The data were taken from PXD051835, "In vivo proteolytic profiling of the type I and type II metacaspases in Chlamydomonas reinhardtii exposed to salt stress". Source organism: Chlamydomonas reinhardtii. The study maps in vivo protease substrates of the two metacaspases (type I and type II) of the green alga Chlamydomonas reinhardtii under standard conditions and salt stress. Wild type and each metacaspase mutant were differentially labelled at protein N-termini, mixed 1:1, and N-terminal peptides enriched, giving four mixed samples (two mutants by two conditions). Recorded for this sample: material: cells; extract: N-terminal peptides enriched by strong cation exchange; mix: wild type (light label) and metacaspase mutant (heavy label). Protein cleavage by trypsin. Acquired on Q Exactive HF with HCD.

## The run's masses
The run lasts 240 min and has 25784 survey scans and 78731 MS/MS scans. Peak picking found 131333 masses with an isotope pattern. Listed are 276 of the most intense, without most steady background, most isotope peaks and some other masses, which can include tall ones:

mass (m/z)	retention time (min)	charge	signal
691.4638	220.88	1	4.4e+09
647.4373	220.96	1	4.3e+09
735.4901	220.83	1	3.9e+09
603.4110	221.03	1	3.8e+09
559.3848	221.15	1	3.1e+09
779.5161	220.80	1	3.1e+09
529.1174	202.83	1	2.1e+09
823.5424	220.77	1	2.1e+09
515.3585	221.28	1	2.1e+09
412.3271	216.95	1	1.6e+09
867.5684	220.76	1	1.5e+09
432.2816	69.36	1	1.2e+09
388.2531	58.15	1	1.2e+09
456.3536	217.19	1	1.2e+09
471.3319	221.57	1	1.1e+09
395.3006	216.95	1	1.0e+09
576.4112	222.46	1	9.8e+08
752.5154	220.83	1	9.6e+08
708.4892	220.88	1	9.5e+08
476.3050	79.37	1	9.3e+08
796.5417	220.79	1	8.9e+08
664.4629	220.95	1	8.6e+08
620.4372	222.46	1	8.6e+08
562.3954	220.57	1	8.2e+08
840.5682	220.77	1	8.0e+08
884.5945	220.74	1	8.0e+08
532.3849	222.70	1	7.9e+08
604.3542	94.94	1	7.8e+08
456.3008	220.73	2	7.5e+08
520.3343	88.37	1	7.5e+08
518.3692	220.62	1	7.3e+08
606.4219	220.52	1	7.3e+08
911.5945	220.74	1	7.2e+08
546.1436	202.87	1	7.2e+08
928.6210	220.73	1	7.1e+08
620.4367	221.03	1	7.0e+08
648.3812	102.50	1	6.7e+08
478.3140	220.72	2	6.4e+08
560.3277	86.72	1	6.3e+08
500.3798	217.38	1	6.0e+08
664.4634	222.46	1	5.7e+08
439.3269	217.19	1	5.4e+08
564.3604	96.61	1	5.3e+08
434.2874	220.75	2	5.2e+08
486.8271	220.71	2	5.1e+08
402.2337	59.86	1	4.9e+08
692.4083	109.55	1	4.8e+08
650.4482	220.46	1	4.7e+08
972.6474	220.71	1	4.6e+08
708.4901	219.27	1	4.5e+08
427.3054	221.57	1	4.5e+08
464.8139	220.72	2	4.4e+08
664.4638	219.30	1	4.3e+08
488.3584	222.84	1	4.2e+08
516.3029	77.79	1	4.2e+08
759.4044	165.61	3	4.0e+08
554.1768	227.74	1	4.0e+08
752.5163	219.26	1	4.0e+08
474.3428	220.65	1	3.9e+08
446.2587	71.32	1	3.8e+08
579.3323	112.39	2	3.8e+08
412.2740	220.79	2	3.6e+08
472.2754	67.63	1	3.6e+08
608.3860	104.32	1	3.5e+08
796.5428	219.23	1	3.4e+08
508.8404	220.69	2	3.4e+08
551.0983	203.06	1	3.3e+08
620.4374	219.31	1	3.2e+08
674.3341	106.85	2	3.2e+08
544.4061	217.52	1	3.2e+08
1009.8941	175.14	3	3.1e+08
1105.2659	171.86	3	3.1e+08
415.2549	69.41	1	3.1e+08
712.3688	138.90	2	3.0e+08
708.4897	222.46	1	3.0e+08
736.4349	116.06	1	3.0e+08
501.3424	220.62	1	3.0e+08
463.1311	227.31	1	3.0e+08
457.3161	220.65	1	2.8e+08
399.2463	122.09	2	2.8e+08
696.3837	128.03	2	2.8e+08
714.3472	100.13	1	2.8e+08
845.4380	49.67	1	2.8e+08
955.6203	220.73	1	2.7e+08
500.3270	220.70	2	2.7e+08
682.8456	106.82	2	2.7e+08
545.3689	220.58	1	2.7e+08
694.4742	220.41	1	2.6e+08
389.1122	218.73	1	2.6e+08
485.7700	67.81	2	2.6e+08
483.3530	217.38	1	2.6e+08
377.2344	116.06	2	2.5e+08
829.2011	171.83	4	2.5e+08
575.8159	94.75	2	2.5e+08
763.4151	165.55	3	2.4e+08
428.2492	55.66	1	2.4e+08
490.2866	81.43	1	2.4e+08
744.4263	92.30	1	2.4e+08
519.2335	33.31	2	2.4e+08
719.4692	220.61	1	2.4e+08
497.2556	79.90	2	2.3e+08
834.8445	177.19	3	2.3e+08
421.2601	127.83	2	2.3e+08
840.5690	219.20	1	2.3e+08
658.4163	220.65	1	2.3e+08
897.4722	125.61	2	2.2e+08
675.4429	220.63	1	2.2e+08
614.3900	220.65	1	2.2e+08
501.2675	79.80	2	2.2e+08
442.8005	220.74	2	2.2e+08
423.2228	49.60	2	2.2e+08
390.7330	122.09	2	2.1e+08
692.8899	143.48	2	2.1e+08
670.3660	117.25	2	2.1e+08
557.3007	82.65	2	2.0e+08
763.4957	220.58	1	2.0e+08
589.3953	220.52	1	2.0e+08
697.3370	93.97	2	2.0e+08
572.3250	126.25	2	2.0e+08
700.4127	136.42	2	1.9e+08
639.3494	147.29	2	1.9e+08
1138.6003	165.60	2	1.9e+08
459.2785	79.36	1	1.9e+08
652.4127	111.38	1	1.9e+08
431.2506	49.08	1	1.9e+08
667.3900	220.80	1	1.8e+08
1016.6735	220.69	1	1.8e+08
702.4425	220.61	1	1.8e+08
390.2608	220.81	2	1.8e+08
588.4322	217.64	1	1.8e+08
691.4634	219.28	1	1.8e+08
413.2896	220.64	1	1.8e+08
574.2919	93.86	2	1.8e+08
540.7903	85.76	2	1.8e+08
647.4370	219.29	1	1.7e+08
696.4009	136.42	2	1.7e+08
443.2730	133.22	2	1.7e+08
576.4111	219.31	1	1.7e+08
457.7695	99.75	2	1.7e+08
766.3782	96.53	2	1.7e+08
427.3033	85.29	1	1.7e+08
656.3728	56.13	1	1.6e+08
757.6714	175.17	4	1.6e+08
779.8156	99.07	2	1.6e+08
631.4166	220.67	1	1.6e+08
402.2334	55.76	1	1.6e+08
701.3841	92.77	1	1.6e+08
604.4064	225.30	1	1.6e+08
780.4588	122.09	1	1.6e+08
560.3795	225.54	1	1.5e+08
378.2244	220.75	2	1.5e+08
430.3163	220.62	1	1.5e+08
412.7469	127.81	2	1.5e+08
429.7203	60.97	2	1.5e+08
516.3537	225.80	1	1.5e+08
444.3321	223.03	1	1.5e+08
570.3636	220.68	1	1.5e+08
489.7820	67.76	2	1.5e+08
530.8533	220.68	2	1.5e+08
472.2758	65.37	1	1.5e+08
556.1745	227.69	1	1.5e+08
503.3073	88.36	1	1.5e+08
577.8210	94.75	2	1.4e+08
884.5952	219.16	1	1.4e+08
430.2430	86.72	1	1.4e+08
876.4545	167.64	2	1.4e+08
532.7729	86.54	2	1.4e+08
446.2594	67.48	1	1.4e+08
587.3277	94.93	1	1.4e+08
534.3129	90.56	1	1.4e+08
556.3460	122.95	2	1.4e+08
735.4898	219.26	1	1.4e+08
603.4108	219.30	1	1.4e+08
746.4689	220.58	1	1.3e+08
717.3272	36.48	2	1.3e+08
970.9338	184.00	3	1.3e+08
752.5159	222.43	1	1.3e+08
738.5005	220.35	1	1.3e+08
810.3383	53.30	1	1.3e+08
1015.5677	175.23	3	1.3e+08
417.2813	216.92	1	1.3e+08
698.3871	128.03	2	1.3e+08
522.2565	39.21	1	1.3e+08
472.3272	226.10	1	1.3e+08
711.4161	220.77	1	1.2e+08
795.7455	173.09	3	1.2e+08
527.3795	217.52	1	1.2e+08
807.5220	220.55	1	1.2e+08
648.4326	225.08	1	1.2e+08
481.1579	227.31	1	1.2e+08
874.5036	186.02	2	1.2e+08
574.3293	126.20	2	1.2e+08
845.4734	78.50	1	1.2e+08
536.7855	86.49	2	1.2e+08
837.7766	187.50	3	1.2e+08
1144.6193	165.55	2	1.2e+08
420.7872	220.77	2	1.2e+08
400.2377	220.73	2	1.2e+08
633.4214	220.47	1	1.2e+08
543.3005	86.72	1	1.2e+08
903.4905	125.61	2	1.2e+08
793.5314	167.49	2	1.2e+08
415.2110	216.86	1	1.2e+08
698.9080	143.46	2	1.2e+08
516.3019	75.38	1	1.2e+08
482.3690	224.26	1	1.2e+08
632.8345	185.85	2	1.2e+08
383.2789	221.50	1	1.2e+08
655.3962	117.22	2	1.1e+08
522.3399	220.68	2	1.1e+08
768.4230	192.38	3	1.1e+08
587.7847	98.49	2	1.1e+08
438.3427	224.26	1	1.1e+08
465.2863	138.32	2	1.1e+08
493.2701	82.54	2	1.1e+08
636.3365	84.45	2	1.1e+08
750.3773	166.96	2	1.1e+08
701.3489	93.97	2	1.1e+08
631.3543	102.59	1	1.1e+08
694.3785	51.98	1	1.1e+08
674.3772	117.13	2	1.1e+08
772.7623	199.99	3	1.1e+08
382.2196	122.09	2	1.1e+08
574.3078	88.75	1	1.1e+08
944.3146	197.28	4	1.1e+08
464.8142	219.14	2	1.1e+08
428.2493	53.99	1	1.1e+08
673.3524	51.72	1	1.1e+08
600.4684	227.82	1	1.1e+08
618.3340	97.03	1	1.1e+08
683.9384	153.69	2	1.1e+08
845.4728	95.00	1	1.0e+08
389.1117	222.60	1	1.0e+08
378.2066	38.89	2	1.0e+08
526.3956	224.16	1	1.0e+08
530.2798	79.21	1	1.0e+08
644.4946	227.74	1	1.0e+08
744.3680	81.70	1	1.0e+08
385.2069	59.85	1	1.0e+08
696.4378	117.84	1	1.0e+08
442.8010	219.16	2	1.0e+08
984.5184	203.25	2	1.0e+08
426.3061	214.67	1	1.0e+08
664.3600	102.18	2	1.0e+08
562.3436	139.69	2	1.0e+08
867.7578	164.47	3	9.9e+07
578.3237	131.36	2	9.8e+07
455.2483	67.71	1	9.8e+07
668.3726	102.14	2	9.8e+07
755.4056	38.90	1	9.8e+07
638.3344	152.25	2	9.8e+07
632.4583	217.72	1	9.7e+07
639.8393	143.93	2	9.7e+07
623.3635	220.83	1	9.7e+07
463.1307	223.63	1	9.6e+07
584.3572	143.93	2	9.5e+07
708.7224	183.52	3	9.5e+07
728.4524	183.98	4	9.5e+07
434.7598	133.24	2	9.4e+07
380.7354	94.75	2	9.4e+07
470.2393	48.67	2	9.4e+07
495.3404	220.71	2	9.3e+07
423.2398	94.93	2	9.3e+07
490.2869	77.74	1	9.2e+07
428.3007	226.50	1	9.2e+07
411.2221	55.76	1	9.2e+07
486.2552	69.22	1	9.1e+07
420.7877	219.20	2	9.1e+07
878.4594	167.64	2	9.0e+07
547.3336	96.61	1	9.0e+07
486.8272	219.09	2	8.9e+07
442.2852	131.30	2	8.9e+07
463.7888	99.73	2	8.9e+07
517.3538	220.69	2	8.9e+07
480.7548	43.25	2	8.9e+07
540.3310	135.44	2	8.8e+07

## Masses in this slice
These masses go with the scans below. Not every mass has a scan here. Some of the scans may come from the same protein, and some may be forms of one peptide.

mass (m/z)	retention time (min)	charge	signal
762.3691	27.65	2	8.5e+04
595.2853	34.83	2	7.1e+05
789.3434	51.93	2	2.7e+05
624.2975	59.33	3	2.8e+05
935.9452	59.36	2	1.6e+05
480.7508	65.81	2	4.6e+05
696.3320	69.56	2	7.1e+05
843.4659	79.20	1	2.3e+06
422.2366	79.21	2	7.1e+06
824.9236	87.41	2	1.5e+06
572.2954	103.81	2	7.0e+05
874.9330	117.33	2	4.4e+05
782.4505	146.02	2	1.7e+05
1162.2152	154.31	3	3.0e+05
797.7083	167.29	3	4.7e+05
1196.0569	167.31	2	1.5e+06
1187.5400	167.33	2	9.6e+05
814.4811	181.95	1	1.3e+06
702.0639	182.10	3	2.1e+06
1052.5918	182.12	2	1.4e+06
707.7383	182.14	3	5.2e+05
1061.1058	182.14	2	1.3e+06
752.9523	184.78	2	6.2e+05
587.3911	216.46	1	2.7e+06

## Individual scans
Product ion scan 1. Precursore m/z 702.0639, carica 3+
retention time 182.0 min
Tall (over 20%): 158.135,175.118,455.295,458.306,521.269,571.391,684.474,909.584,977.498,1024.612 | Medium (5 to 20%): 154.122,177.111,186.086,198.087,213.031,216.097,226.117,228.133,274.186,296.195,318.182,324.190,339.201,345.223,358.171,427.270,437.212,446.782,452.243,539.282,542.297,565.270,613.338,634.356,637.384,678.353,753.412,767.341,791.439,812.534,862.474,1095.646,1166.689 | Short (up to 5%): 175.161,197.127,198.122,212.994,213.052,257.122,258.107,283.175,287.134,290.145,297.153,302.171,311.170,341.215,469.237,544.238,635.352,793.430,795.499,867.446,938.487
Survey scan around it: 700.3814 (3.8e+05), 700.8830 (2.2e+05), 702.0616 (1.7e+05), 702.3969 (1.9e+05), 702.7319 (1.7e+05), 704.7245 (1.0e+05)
What each peak is: 175.118 y1 +R, 274.186 y2 +V, 345.223 y3 +A, 458.306 y4 +L, 571.391 y5 +L, 684.474 y6 +L, 812.534 y7 +Q, 909.584 y8 +P, 455.295 y8^2+, 1024.612 y9 +D, 1095.646 y10 +A, 1166.689 y11 +A, 324.190 b3 +(pyro)-QLV, 539.282 b5 +QS, 753.412 b7 +LT, 867.446 b9 +GG, 938.487 b10 +A, 795.499 y7-NH3, 446.782 y8-NH3^2+, 521.269 b5-H2O, 634.356 b6-H2O, 197.127 a2, 296.195 a3, 186.086 internal GGA, 198.087 internal QS-H2O, 198.122 internal PQ-CO, 216.097 internal QS, 226.117 internal PQ, 228.133 internal VQ, 257.122 internal GGAA, 258.107 internal AAD, 287.134 internal TGGA, 302.171 internal SLT, 339.201 internal PQL, 341.215 internal LVQ
Putative peptide: (pyro)-QLVQSLTGGAAADPQLLLAVR
Reliability: secure
Close rivals: none

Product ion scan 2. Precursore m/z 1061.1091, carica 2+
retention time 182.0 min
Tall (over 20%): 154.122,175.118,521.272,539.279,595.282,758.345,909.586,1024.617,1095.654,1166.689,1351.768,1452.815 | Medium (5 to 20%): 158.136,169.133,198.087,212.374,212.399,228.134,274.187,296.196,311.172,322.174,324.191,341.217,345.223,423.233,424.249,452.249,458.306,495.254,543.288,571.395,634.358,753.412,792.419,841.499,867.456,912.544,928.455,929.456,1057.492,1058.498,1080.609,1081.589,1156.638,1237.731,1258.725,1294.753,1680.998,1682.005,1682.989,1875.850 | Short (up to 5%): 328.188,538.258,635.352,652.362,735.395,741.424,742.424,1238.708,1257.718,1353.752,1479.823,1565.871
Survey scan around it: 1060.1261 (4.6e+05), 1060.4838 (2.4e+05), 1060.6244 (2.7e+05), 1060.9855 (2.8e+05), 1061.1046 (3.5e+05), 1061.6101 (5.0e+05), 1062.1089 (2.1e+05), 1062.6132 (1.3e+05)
Against scan 1, the neutral mass is about 17.03 Da heavier. Recurring here: scan 1's y2, y3, y4, y5, y8, y9, y10 and y11. Shifted by that mass: scan 1's b3 to 341.217.
What each peak is: 175.118 y1 +R, 274.187 y2 +V, 345.223 y3 +A, 458.306 y4 +L, 571.395 y5 +L, 909.586 y8 +PQL, 1024.617 y9 +D, 1095.654 y10 +A, 1166.689 y11 +A, 1237.731 y12 +A, 1294.753 y13 +G, 1351.768 y14 +G, 1452.815 y15 +T, 341.217 b3 +QLV, 324.191 b3-NH3, 452.249 b4-NH3, 539.279 b5-NH3, 652.362 b6-NH3, 753.412 b7-NH3, 867.456 b9-NH3, 228.134 internal VQ
Putative peptide: QLVQSLTGGAAADPQLLLAVR
Reliability: secure
Close rivals: none

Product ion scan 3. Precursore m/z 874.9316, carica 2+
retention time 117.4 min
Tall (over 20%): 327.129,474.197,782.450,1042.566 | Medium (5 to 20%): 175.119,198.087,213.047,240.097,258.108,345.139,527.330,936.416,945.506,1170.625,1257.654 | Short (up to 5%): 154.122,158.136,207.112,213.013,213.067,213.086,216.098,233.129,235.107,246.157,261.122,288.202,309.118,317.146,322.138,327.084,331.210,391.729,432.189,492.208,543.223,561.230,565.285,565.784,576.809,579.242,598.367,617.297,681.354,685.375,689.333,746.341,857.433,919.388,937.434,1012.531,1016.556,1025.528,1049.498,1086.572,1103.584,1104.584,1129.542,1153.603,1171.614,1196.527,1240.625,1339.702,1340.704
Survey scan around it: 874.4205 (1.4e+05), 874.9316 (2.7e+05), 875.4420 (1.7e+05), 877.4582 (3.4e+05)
What each peak is: 175.119 y1 +R, 288.202 y2 +L, 527.330 y5 +PAA, 598.367 y6 +A, 782.450 y8 +PS, 391.729 y8^2+, 945.506 y9 +Y, 1042.566 y10 +P, 1170.625 y11 +Q, 1257.654 y12 +S, 258.108 b2 +(ac)-SQ, 345.139 b3 +S, 492.208 b4 +F, 579.242 b5 +S, 1153.603 y11-NH3, 576.809 y11-H2O^2+, 1240.625 y12-NH3, 240.097 b2-H2O, 327.129 b3-H2O, 474.197 b4-H2O, 561.230 b5-H2O, 317.146 a3, 198.087 internal QS-H2O, 207.112 internal SF-CO, 216.098 internal QS, 233.129 internal PY-CO, 235.107 internal SF, 261.122 internal PY, 322.138 internal SFS
Putative peptide: (ac)-SQSFSQPYPSAPAALR
Reliability: secure
Close rivals: none

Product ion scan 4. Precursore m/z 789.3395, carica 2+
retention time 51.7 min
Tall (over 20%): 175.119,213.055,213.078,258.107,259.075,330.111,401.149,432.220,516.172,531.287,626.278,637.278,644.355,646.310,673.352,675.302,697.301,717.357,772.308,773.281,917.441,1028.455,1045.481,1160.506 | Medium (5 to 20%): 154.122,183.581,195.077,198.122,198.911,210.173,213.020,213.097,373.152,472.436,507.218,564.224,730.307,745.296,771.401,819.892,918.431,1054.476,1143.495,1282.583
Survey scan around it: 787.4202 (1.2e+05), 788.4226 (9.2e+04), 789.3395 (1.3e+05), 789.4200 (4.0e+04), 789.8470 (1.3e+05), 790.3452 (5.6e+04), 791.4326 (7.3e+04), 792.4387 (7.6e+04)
What each peak is: 175.119 y1 +R, 432.220 y3 +QE, 531.287 y4 +V, 646.310 y5 +D, 717.357 y6 +A, 917.441 y8 +EA, 1045.481 y9 +Q, 1160.506 y10 +D, 1028.455 y9-NH3, 1143.495 y10-NH3, 259.075 b2-NH3, 330.111 b3-NH3, 401.149 b4-NH3, 516.172 b5-NH3, 772.308 b7-H2O, 773.281 b7-NH3, 258.107 internal QE
Putative peptide: QM(ox)AADQEAADVQER
Reliability: secure
Close rivals: none

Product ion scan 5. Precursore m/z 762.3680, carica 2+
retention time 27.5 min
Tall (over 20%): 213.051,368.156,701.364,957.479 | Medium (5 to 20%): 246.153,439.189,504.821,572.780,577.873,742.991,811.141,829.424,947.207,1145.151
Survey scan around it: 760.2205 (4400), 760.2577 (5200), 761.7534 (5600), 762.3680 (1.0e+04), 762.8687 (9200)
What each peak is: 246.153 y2 +AR, 701.364 y6, 829.424 y7 +Q, 957.479 y8 +Q, 368.156 b3 +(pyro)-QQQ, 439.189 b4 +A
Putative peptide: (pyro)-QQQAQQQAQQQAR
Reliability: secure
Close rivals: none

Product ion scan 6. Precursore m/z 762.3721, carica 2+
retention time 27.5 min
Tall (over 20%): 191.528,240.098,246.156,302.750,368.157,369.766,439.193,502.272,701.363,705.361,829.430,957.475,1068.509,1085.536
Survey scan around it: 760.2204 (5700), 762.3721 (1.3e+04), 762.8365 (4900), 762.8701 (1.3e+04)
Same precursor as scan 5 and at about the same time. Shared peaks include scan 5's b3, b4, y2, y6, y7 and y8.
What each peak is: 246.156 y2 +AR, 502.272 y4 +QQ, 701.363 y6 +AQ, 829.430 y7 +Q, 957.475 y8 +Q, 1085.536 y9 +Q, 240.098 b2 +(pyro)-QQ, 368.157 b3 +Q, 439.193 b4 +A, 1068.509 y9-NH3
Putative peptide: (pyro)-QQQAQQQAQQQAR
Reliability: secure
Close rivals: none

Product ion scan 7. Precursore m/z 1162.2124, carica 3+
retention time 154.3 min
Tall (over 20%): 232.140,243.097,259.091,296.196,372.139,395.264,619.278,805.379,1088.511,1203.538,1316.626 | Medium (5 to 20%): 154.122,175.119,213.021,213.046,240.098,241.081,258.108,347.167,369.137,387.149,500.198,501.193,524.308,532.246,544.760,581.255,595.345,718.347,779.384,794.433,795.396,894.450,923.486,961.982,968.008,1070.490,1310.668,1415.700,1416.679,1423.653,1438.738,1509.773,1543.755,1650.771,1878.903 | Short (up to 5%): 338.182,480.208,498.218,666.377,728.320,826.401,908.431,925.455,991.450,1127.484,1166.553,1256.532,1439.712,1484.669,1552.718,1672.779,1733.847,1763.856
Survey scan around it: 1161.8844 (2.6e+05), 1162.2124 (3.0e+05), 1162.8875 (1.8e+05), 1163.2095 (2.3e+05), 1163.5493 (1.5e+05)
What each peak is: 175.119 y1 +R, 232.140 y2 +G, 347.167 y3 +D, 532.246 y6 +GGA, 619.278 y7 +S, 718.347 y8 +V, 805.379 y9 +S, 991.450 y10 +W, 1088.511 y11 +P, 544.760 y11^2+, 1203.538 y12 +D, 1316.626 y13 +I, 1415.700 y14 +V, 1543.755 y15 +Q, 1672.779 y16 +E, 1070.490 y11-H2O, 1166.553 b11-H2O, 1423.653 b13-H2O, 240.098 internal EQ-H2O, 241.081 internal EE-H2O, 258.108 internal EQ, 259.091 internal EE, 387.149 internal EEQ
Putative peptide: MAEEQPKVEAAQEGGEQEQVIDPWSVSGGADGR
Reliability: probable
Close rivals: none

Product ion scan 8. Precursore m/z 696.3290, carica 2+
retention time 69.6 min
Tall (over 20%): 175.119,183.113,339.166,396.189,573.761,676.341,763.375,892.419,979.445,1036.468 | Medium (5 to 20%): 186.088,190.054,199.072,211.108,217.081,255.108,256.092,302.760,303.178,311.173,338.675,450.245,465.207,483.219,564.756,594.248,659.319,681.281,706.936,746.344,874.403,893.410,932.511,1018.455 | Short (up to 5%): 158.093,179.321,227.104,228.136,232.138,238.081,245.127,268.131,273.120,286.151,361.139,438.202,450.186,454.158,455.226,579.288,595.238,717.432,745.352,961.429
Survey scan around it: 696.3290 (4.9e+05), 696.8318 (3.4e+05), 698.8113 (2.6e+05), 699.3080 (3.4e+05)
What each peak is: 175.119 y1 +R, 303.178 y2 +Q, 450.245 y3 +F, 579.288 y4 +E, 676.341 y5 +P, 763.375 y6 +S, 892.419 y7 +E, 979.445 y8 +S, 1036.468 y9 +G, 228.136 b2 +QV, 158.093 y1-NH3, 286.151 y2-NH3, 659.319 y5-NH3, 746.344 y6-NH3, 874.403 y7-H2O, 438.202 y7-NH3^2+, 961.429 y8-H2O, 1018.455 y9-H2O, 573.761 y10-H2O^2+, 211.108 b2-NH3, 339.166 b3-NH3, 396.189 b4-NH3, 483.219 b5-NH3, 186.088 internal QG, 199.072 internal SE-H2O, 217.081 internal SE, 227.104 internal PE, 255.108 internal QGS-H2O, 273.120 internal QGS
Putative peptide: QVQGSESPEFQR
Reliability: secure
Close rivals: none

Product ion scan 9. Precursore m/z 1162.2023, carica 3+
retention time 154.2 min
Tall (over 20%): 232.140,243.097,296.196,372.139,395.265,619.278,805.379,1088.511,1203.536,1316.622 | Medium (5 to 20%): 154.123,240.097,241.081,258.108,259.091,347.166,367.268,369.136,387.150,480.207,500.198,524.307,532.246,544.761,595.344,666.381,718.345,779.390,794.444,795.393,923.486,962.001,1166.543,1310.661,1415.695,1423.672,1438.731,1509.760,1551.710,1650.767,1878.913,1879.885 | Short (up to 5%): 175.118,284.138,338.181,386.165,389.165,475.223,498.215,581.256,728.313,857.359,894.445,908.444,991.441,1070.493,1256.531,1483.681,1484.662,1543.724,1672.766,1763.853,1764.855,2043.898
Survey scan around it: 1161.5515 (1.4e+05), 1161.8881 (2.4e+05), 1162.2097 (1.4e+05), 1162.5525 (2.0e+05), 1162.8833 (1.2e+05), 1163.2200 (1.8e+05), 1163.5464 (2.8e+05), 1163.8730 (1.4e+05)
Same precursor as scan 7 and at about the same time. Shared peaks include scan 7's y7, y8, y9, y11, y11^2+, y12, y13 and y14.
What each peak is: 175.118 y1 +R, 232.140 y2 +G, 347.166 y3 +D, 475.223 y5 +GA, 532.246 y6 +G, 619.278 y7 +S, 718.345 y8 +V, 805.379 y9 +S, 1088.511 y11 +PW, 544.761 y11^2+, 1203.536 y12 +D, 1316.622 y13 +I, 1415.695 y14 +V, 1070.493 y11-H2O, 1166.543 b11-H2O, 240.097 internal EQ-H2O, 241.081 internal EE-H2O, 258.108 internal EQ, 259.091 internal EE, 284.138 internal PW, 386.165 internal QEQ, 387.150 internal EEQ
Putative peptide: MAEEQPKVEAAQEGGEQEQVIDPWSVSGGADGR
Reliability: secure
Close rivals: none

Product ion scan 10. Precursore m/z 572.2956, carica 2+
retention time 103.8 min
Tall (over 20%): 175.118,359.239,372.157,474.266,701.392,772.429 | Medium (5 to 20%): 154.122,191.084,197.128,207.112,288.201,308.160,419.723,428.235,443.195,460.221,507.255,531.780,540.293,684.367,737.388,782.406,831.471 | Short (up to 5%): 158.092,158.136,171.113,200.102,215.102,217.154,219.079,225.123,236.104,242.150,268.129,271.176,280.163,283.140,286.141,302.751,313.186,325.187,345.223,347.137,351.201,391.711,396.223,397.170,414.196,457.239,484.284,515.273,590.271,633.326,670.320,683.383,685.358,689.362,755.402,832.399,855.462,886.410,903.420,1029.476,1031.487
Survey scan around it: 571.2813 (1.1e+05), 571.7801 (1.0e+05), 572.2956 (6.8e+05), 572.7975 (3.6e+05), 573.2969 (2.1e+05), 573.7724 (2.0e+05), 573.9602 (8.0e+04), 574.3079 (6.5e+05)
What each peak is: 175.118 y1 +R, 288.201 y2 +I, 359.239 y3 +A, 474.266 y4 +D, 701.392 y6 +QV, 351.201 y6^2+, 772.429 y7 +A, 225.123 b2 +(pyro)-QL, 372.157 b3 +M(ox), 443.195 b4 +A, 670.320 b6 +QV, 158.092 y1-NH3, 271.176 y2-NH3, 457.239 y4-NH3, 683.383 y6-H2O, 684.367 y6-NH3, 755.402 y7-NH3, 855.462 y8-CH4SO, 207.112 b2-H2O, 308.160 b3-CH4SO, 507.255 b5-CH4SO, 197.128 a2, 540.293 p-CH4SO^2+, 191.084 internal M(ox)A-CO, 200.102 internal AQ, 215.102 internal VD, 219.079 internal M(ox)A, 286.141 internal VDA, 347.137 internal M(ox)AQ, 414.196 internal AQVD, 460.221 internal LM(ox)AQ
Putative peptide: (pyro)-QLM(ox)AQVDAIR
Reliability: secure
Close rivals: none

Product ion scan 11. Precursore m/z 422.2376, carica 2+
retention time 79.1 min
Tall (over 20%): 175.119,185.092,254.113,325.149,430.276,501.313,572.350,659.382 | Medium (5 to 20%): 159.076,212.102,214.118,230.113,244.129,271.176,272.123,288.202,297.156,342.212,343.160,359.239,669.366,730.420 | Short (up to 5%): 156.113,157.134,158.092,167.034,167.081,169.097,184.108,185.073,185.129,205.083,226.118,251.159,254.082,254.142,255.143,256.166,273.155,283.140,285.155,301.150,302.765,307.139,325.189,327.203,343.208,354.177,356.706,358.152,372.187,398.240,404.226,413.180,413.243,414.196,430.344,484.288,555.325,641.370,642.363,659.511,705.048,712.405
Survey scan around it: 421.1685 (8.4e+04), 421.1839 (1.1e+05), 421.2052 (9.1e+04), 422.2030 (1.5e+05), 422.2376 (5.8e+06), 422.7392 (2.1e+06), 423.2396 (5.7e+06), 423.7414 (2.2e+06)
What each peak is: 175.119 y1 +R, 288.202 y2 +L, 359.239 y3 +A, 430.276 y4 +A, 501.313 y5 +A, 251.159 y5^2+, 572.350 y6 +A, 659.382 y7 +S, 730.420 y8 +A, 185.092 b2 +(ac)-AA, 272.123 b3 +S, 343.160 b4 +A, 414.196 b5 +A, 158.092 y1-NH3, 271.176 y2-NH3, 342.212 y3-NH3, 484.288 y5-NH3, 555.325 y6-NH3, 641.370 y7-H2O, 712.405 y8-H2O, 356.706 y8-H2O^2+, 167.081 b2-H2O, 254.113 b3-H2O, 325.149 b4-H2O, 244.129 a3, 157.134 internal AL-CO, 159.076 internal AS, 185.129 internal AL, 212.102 internal ASA-H2O, 214.118 internal AAA, 230.113 internal ASA, 256.166 internal AAL, 285.155 internal AAAA, 301.150 internal ASAA, 327.203 internal AAAL
Putative peptide: (ac)-AASAAAALR
Reliability: secure
Close rivals: none

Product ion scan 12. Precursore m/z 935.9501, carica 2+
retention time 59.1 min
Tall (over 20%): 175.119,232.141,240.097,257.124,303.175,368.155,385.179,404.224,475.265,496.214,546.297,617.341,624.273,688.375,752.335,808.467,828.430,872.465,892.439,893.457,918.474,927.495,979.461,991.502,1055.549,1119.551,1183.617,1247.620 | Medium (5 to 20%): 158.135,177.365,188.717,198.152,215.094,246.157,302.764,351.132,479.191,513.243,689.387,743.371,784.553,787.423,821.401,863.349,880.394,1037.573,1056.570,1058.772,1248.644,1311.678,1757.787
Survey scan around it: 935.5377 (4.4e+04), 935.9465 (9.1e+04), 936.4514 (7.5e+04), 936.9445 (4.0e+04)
What each peak is: 175.119 y1 +R, 232.141 y2 +G, 303.175 y3 +A, 404.224 y4 +T, 475.265 y5 +A, 546.297 y6 +A, 617.341 y7 +A, 688.375 y8 +A, 892.439 y10 +GM(ox), 991.502 y11 +V, 1119.551 y12 +Q, 1247.620 y13 +Q, 240.097 b2 +(pyro)-QQ, 368.155 b3 +Q, 496.214 b4 +Q, 624.273 b5 +Q, 752.335 b6 +Q, 880.394 b7 +Q, 979.461 b8 +V, 828.430 y10-CH4SO, 1183.617 y13-CH4SO, 1311.678 y14-CH4SO, 743.371 y15-H2O^2+, 351.132 b3-NH3, 479.191 b4-NH3, 863.349 b7-NH3, 257.124 internal QQ, 513.243 internal QQQQ
Putative peptide: (pyro)-QQQQQQQVGM(ox)AAAATAGR
Reliability: secure
Close rivals: none

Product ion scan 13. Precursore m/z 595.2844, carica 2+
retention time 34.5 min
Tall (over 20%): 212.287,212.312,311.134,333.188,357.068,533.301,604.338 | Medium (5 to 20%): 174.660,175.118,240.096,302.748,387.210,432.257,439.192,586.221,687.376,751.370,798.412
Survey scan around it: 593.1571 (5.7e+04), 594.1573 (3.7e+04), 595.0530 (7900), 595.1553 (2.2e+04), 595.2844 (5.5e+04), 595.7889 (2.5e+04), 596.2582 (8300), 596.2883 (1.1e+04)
What each peak is: 175.118 y1 +R, 333.188 y3 +SA, 432.257 y4 +V, 533.301 y5 +T, 604.338 y6 +A, 751.370 y7 +M(ox), 311.134 b3 +(pyro)-QAQ, 439.192 b4 +Q, 586.221 b5 +M(ox), 687.376 y7-CH4SO
Putative peptide: (pyro)-QAQQM(ox)ATVSAR
Reliability: secure
Close rivals: none

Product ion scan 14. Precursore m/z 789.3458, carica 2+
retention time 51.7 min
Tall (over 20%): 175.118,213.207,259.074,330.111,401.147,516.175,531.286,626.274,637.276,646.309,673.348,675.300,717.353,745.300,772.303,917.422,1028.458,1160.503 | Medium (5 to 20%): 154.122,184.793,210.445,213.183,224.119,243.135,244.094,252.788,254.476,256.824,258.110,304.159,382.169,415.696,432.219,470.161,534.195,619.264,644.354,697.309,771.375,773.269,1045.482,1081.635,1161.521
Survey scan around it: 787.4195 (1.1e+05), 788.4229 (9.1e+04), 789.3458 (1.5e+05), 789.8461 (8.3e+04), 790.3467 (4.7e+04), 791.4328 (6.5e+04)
Same precursor as scan 4 and at about the same time. Shared peaks include scan 4's y1, y3, y4, y5, y6, y8, y9 and y10.
What each peak is: 175.118 y1 +R, 304.159 y2 +E, 432.219 y3 +Q, 531.286 y4 +V, 646.309 y5 +D, 717.353 y6 +A, 917.422 y8 +EA, 1045.482 y9 +Q, 1160.503 y10 +D, 1028.458 y9-NH3, 259.074 b2-NH3, 330.111 b3-NH3, 401.147 b4-NH3, 516.175 b5-NH3, 772.303 b7-H2O, 773.269 b7-NH3
Putative peptide: QM(ox)AADQEAADVQER
Reliability: secure
Close rivals: none

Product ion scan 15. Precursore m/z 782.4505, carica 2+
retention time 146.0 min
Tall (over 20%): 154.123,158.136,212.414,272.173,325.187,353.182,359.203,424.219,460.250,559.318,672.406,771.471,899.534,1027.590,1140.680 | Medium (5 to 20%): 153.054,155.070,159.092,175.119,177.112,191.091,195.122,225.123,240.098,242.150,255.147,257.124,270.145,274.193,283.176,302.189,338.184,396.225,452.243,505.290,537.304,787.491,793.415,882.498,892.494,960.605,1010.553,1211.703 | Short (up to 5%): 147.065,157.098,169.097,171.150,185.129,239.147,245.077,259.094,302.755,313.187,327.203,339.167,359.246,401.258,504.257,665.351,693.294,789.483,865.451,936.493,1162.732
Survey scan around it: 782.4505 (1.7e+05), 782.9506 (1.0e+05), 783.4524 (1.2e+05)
What each peak is: 175.119 y1 +R, 272.173 y2 +P, 359.203 y3 +S, 460.250 y4 +T, 559.318 y5 +V, 672.406 y6 +I, 771.471 y7 +V, 899.534 y8 +Q, 1027.590 y9 +Q, 1140.680 y10 +L, 1211.703 y11 +A, 240.098 b2 +(pyro)-QQ, 353.182 b3 +L, 424.219 b4 +A, 537.304 b5 +L, 665.351 b6 +Q, 793.415 b7 +Q, 892.494 b8 +V, 255.147 y2-NH3, 882.498 y8-NH3, 1010.553 y9-NH3, 505.290 y9-H2O^2+, 325.187 a3, 396.225 a4, 185.129 internal LA, 242.150 internal QL, 257.124 internal QQ, 313.187 internal QLA
Putative peptide: (pyro)-QQLALQQVIVTSPR
Reliability: secure
Close rivals: none

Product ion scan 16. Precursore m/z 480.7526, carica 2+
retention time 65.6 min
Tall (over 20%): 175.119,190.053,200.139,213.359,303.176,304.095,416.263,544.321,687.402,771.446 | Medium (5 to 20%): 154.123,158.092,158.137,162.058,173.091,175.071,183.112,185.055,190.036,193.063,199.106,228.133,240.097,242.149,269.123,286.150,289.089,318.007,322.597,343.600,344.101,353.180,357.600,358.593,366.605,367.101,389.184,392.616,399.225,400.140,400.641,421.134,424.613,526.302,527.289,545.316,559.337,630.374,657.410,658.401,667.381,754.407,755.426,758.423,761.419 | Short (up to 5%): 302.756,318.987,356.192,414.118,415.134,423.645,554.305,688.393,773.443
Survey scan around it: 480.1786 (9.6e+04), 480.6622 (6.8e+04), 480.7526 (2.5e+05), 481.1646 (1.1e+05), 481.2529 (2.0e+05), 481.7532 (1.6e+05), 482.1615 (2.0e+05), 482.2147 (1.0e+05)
What each peak is: 175.119 y1 +R, 303.176 y2 +Q, 416.263 y3 +L, 544.321 y4 +Q, 657.410 y5 +I, 771.446 y6 +N, 190.053 b1 +(ac)-M(ox), 304.095 b2 +N, 158.092 y1-NH3, 286.150 y2-NH3, 527.289 y4-NH3, 240.097 b2-CH4SO, 353.180 b3-CH4SO, 162.058 a1, 389.184 a3, 200.139 internal NI-CO, 228.133 internal NI, 242.149 internal IQ, 356.192 internal NIQ
Putative peptide: (ac)-M(ox)NIQLQR
Reliability: probable
Close rivals: none

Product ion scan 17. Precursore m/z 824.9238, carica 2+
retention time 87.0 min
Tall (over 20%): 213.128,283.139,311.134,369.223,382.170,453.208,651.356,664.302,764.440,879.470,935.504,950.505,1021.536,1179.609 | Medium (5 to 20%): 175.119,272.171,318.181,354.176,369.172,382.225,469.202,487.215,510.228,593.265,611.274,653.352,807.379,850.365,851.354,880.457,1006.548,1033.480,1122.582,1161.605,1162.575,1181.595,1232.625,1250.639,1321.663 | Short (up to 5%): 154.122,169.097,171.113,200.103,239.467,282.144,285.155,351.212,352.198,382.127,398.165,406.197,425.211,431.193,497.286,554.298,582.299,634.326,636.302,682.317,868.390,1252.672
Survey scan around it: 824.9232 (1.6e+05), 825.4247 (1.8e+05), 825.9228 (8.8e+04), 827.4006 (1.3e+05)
What each peak is: 175.119 y1 +R, 272.171 y2 +P, 369.223 y3 +P, 497.286 y4 +Q, 554.298 y5 +G, 651.356 y6 +P, 764.440 y7 +L, 879.470 y8 +D, 950.505 y9 +A, 1021.536 y10 +A, 1122.582 y11 +T, 1179.609 y12 +G, 1250.639 y13 +A, 1321.663 y14 +A, 200.103 b2 +QA, 351.212 y3-H2O, 352.198 y3-NH3, 634.326 y6-NH3, 1161.605 y12-H2O, 1162.575 y12-NH3, 1232.625 y13-H2O, 311.134 b4-NH3, 382.170 b5-NH3, 453.208 b6-NH3, 510.228 b7-NH3, 611.274 b8-NH3, 682.317 b9-NH3, 868.390 b11-NH3, 283.139 internal PGQ
Putative peptide: QAGAAAGTAADLPGQPPR
Reliability: secure
Close rivals: none

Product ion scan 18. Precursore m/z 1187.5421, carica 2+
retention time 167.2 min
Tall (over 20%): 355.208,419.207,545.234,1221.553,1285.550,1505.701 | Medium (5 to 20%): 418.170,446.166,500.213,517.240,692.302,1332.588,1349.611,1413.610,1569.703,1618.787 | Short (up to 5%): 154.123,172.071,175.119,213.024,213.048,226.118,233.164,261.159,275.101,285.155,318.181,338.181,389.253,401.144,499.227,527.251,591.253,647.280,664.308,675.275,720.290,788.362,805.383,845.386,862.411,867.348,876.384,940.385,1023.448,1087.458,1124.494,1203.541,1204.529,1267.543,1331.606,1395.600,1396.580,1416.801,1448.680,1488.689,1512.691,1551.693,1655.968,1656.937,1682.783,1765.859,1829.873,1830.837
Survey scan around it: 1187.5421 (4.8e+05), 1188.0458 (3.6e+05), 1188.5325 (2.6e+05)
What each peak is: 175.119 y1 +R, 419.207 y3 +PM(ox), 591.253 y5 +GD, 720.290 y6 +E, 940.385 y8 +GY, 1087.458 y9 +F, 1285.550 y11 +PT, 1413.610 y12 +Q, 1512.691 y13 +V, 1569.703 y14 +G, 1682.783 y15 +I, 1829.873 y16 +F, 275.101 b2 +(pyro)-QY, 446.166 b4 +GN, 545.234 b5 +V, 692.302 b6 +F, 805.383 b7 +I, 862.411 b8 +G, 355.208 y3-CH4SO, 876.384 y8-CH4SO, 1023.448 y9-CH4SO, 1124.494 y10-CH4SO, 1221.553 y11-CH4SO, 1267.543 y11-H2O, 1349.611 y12-CH4SO, 1395.600 y12-H2O, 1396.580 y12-NH3, 1448.680 y13-CH4SO, 1505.701 y14-CH4SO, 1551.693 y14-H2O, 1618.787 y15-CH4SO, 1765.859 y16-CH4SO, 675.275 b6-NH3, 788.362 b7-NH3, 845.386 b8-NH3, 418.170 a4, 517.240 a5, 664.308 a6, 172.071 internal GN, 226.118 internal QP, 233.164 internal FI-CO, 261.159 internal FI, 285.155 internal GVQ, 318.181 internal FIG
Putative peptide: (pyro)-QYGNVFIGVQPTFGYEGDPM(ox)R
Reliability: secure
Close rivals: none

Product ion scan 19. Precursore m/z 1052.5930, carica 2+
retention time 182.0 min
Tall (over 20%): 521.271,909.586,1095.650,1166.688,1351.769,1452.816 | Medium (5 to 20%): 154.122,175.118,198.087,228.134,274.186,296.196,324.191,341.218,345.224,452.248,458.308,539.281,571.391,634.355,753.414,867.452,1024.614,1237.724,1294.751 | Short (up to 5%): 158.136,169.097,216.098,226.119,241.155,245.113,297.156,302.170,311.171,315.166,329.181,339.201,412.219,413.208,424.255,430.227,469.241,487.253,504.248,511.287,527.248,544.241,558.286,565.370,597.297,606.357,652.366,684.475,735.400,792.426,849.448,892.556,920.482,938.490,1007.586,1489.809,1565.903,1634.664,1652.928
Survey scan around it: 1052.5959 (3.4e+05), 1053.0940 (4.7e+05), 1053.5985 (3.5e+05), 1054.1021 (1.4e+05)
The same neutral mass as scan 1, in a different charge state and at about the same time. Shared peaks include scan 1's y3, y4, y5, y6, y8, y9, y10 and y11.
What each peak is: 175.118 y1 +R, 274.186 y2 +V, 345.224 y3 +A, 458.308 y4 +L, 571.391 y5 +L, 684.475 y6 +L, 909.586 y8 +PQ, 1024.614 y9 +D, 1095.650 y10 +A, 1166.688 y11 +A, 1237.724 y12 +A, 1294.751 y13 +G, 1351.769 y14 +G, 1452.816 y15 +T, 1565.903 y16 +L, 1652.928 y17 +S, 324.191 b3 +(pyro)-QLV, 452.248 b4 +Q, 539.281 b5 +S, 652.366 b6 +L, 753.414 b7 +T, 867.452 b9 +GG, 938.490 b10 +A, 892.556 y8-NH3, 1007.586 y9-NH3, 521.271 b5-H2O, 634.355 b6-H2O, 735.400 b7-H2O, 792.426 b8-H2O, 849.448 b9-H2O, 920.482 b10-H2O, 296.196 a3, 424.255 a4, 511.287 a5, 198.087 internal QS-H2O, 216.098 internal QS, 226.119 internal PQ, 228.134 internal VQ, 297.156 internal VQS-H2O, 302.170 internal SLT, 311.171 internal QSL-H2O, 315.166 internal VQS, 329.181 internal QSL, 339.201 internal PQL, 341.218 internal LVQ, 430.227 internal QSLT, 565.370 internal PQLLL
Putative peptide: (pyro)-QLVQSLTGGAAADPQLLLAVR
Reliability: secure
Close rivals: none

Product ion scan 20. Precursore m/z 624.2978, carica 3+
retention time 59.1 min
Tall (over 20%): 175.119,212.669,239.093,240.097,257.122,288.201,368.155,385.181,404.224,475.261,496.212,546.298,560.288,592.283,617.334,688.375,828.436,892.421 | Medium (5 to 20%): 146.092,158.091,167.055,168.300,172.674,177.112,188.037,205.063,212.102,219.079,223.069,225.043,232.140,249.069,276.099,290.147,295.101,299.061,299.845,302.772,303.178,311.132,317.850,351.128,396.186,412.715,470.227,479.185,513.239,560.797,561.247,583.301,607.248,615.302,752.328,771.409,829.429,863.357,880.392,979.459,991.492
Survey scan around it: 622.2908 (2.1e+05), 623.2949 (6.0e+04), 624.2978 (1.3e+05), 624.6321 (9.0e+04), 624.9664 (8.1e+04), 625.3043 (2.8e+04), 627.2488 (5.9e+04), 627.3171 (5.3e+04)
The same neutral mass as scan 12, in a different charge state and at about the same time. The peaks in common include scan 12's y3, y4, y5, y6, y7, y8, y10 and y11.
What each peak is: 175.119 y1 +R, 232.140 y2 +G, 303.178 y3 +A, 404.224 y4 +T, 475.261 y5 +A, 546.298 y6 +A, 617.334 y7 +A, 688.375 y8 +A, 892.421 y10 +GM(ox), 991.492 y11 +V, 560.288 y12^2+ +Q, 240.097 b2 +(pyro)-QQ, 368.155 b3 +Q, 496.212 b4 +Q, 752.328 b6 +QQ, 880.392 b7 +Q, 979.459 b8 +V, 158.091 y1-NH3, 771.409 y9-CH4SO, 615.302 y13-H2O^2+, 223.069 b2-NH3, 351.128 b3-NH3, 479.185 b4-NH3, 607.248 b5-NH3, 863.357 b7-NH3, 212.102 a2, 205.063 internal GM(ox), 219.079 internal M(ox)A, 257.122 internal QQ, 276.099 internal GM(ox)A, 385.181 internal QQQ, 513.239 internal QQQQ
Putative peptide: (pyro)-QQQQQQQVGM(ox)AAAATAGR
Reliability: secure
Close rivals: none

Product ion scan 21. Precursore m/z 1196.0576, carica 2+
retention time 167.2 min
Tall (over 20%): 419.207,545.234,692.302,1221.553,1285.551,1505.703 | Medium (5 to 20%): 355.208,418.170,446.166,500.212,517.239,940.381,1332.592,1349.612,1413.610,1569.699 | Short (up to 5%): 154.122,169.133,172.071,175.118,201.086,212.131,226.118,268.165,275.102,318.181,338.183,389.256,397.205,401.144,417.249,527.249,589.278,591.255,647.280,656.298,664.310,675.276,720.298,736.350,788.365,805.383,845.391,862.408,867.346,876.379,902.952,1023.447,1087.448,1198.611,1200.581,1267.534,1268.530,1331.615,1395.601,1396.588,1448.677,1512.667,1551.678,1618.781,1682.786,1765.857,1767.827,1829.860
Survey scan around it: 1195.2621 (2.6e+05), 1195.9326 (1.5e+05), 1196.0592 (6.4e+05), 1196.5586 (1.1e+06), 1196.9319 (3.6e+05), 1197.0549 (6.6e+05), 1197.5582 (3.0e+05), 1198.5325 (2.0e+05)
Compared with scan 18, the neutral mass is about 17.03 Da heavier. Shared peaks include that scan's y8, y9, y11, y12, y13, y14, y15 and y16.
What each peak is: 175.118 y1 +R, 419.207 y3 +PM(ox), 591.255 y5 +GD, 720.298 y6 +E, 940.381 y8 +GY, 1087.448 y9 +F, 1285.551 y11 +PT, 1413.610 y12 +Q, 1512.667 y13 +V, 1569.699 y14 +G, 1682.786 y15 +I, 1829.860 y16 +F, 355.208 y3-CH4SO, 656.298 y6-CH4SO, 876.379 y8-CH4SO, 1023.447 y9-CH4SO, 1221.553 y11-CH4SO, 1267.534 y11-H2O, 1268.530 y11-NH3, 1349.612 y12-CH4SO, 1395.601 y12-H2O, 1396.588 y12-NH3, 1448.677 y13-CH4SO, 1505.703 y14-CH4SO, 1551.678 y14-H2O, 1618.781 y15-CH4SO, 1765.857 y16-CH4SO, 275.102 b2-NH3, 446.166 b4-NH3, 545.234 b5-NH3, 692.302 b6-NH3, 805.383 b7-NH3, 862.408 b8-NH3, 172.071 internal GN, 226.118 internal QP, 318.181 internal FIG, 417.249 internal VFIG
Putative peptide: QYGNVFIGVQPTFGYEGDPM(ox)R
Reliability: secure
Close rivals: none

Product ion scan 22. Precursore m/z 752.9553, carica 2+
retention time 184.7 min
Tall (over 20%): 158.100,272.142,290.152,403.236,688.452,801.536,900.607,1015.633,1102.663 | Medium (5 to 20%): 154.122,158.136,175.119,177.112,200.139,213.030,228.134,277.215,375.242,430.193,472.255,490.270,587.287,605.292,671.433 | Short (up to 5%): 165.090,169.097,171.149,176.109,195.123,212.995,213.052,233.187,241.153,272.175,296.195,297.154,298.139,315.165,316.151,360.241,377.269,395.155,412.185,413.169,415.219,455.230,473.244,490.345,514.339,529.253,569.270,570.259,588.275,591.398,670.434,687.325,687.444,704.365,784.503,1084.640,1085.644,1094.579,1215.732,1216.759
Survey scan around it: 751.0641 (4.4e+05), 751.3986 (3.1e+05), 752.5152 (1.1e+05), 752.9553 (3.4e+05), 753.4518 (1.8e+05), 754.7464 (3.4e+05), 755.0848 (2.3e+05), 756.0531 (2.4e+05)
What each peak is: no ion series assigned
Putative peptide: no confident match

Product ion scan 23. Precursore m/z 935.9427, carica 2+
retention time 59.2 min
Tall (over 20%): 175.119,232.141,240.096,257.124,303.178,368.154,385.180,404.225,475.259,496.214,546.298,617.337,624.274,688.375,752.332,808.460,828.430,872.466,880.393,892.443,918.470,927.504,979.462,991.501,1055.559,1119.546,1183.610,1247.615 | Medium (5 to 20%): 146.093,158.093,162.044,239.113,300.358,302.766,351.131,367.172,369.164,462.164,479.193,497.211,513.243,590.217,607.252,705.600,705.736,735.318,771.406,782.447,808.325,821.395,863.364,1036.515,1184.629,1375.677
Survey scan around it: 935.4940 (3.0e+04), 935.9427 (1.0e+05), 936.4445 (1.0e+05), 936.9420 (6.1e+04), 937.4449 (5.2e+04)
Same neutral mass as scan 20, at another charge and at about the same time. Shared peaks include scan 20's y2, y3, y4, y5, y6, y7, y8 and y11.
What each peak is: 175.119 y1 +R, 232.141 y2 +G, 303.178 y3 +A, 404.225 y4 +T, 475.259 y5 +A, 546.298 y6 +A, 617.337 y7 +A, 688.375 y8 +A, 991.501 y11 +VGM(ox), 1119.546 y12 +Q, 1247.615 y13 +Q, 1375.677 y14 +Q, 240.096 b2 +(pyro)-QQ, 368.154 b3 +Q, 496.214 b4 +Q, 624.274 b5 +Q, 752.332 b6 +Q, 880.393 b7 +Q, 979.462 b8 +V, 158.093 y1-NH3, 771.406 y9-CH4SO, 828.430 y10-CH4SO, 927.504 y11-CH4SO, 1055.559 y12-CH4SO, 1183.610 y13-CH4SO, 351.131 b3-NH3, 479.193 b4-NH3, 607.252 b5-NH3, 863.364 b7-NH3, 257.124 internal QQ, 385.180 internal QQQ, 513.243 internal QQQQ
Putative peptide: (pyro)-QQQQQQQVGM(ox)AAAATAGR
Reliability: secure
Close rivals: none

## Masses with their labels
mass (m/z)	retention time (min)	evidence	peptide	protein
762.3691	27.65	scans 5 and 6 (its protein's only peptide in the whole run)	(pyro)-QQQAQQQAQQQAR	Uncharacterized protein (A0A2K3CQS7) (rests on one peptide)
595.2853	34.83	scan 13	(pyro)-QAQQM(ox)ATVSAR	IFT81
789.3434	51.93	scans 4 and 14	QM(ox)AADQEAADVQER	CFAP53
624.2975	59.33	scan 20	(pyro)-QQQQQQQVGM(ox)AAAATAGR	Polymerase nucleotidyl transferase domain-containing protein (A0A2K3D616)
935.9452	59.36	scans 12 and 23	(pyro)-QQQQQQQVGM(ox)AAAATAGR	Polymerase nucleotidyl transferase domain-containing protein (A0A2K3D616)
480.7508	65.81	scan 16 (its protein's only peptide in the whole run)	(ac)-M(ox)NIQLQR	Protein kinase domain-containing protein (A0A2K3DTW3) (rests on one peptide)
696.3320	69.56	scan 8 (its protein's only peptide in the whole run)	QVQGSESPEFQR	Gelsolin-like domain-containing protein (A0A2K3D5U6) (rests on one peptide)
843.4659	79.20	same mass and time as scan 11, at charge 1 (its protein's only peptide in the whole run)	(ac)-AASAAAALR	MSP domain-containing protein (A0A2K3CVW0) (rests on one peptide)
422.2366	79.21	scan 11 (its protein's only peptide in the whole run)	(ac)-AASAAAALR	MSP domain-containing protein (A0A2K3CVW0) (rests on one peptide)
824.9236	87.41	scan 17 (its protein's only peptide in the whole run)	QAGAAAGTAADLPGQPPR	UBX domain-containing protein (A0A2K3E6Y7) (rests on one peptide)
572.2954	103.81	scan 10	(pyro)-QLM(ox)AQVDAIR	CFAP53
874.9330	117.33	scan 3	(ac)-SQSFSQPYPSAPAALR	Polymerase nucleotidyl transferase domain-containing protein (A0A2K3D616)
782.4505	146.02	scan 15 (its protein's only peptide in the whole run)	(pyro)-QQLALQQVIVTSPR	Uncharacterized protein (A0A2K3DN58) (rests on one peptide)
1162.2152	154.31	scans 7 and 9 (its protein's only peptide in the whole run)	MAEEQPKVEAAQEGGEQEQVIDPWSVSGGADGR	Tryptophan--tRNA ligase, cytoplasmic (A8J5U1) (rests on one peptide)
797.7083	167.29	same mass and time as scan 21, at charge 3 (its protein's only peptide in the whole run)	QYGNVFIGVQPTFGYEGDPM(ox)R	magnesium chelatase (A8I7P5) (rests on one peptide)
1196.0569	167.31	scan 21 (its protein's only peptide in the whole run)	QYGNVFIGVQPTFGYEGDPM(ox)R	magnesium chelatase (A8I7P5) (rests on one peptide)
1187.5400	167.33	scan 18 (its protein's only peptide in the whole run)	(pyro)-QYGNVFIGVQPTFGYEGDPM(ox)R	magnesium chelatase (A8I7P5) (rests on one peptide)
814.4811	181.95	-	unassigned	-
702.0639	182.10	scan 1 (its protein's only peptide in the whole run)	(pyro)-QLVQSLTGGAAADPQLLLAVR	CBM20 domain-containing protein (A0A2K3CQ83) (rests on one peptide)
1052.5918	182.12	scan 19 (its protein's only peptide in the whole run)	(pyro)-QLVQSLTGGAAADPQLLLAVR	CBM20 domain-containing protein (A0A2K3CQ83) (rests on one peptide)
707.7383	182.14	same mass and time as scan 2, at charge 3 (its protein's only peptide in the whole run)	QLVQSLTGGAAADPQLLLAVR	CBM20 domain-containing protein (A0A2K3CQ83) (rests on one peptide)
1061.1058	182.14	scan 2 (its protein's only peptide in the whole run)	QLVQSLTGGAAADPQLLLAVR	CBM20 domain-containing protein (A0A2K3CQ83) (rests on one peptide)
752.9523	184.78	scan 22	unassigned	-
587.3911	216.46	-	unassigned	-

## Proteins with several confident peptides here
- Scans 3, 12, 20 and 23: 2 peptides of Polymerase nucleotidyl transferase domain-containing protein (CHLRE_12g552650v5, A0A2K3D616). These scans cover residues 2-17 and 1340-1357 of its 3386 residues.
- Scans 4, 10 and 14: 2 peptides of Cilia- and flagella-associated protein 53 (CFAP53, A8IRJ7). These scans cover residues 240-253 and 363-372 of its 482 residues.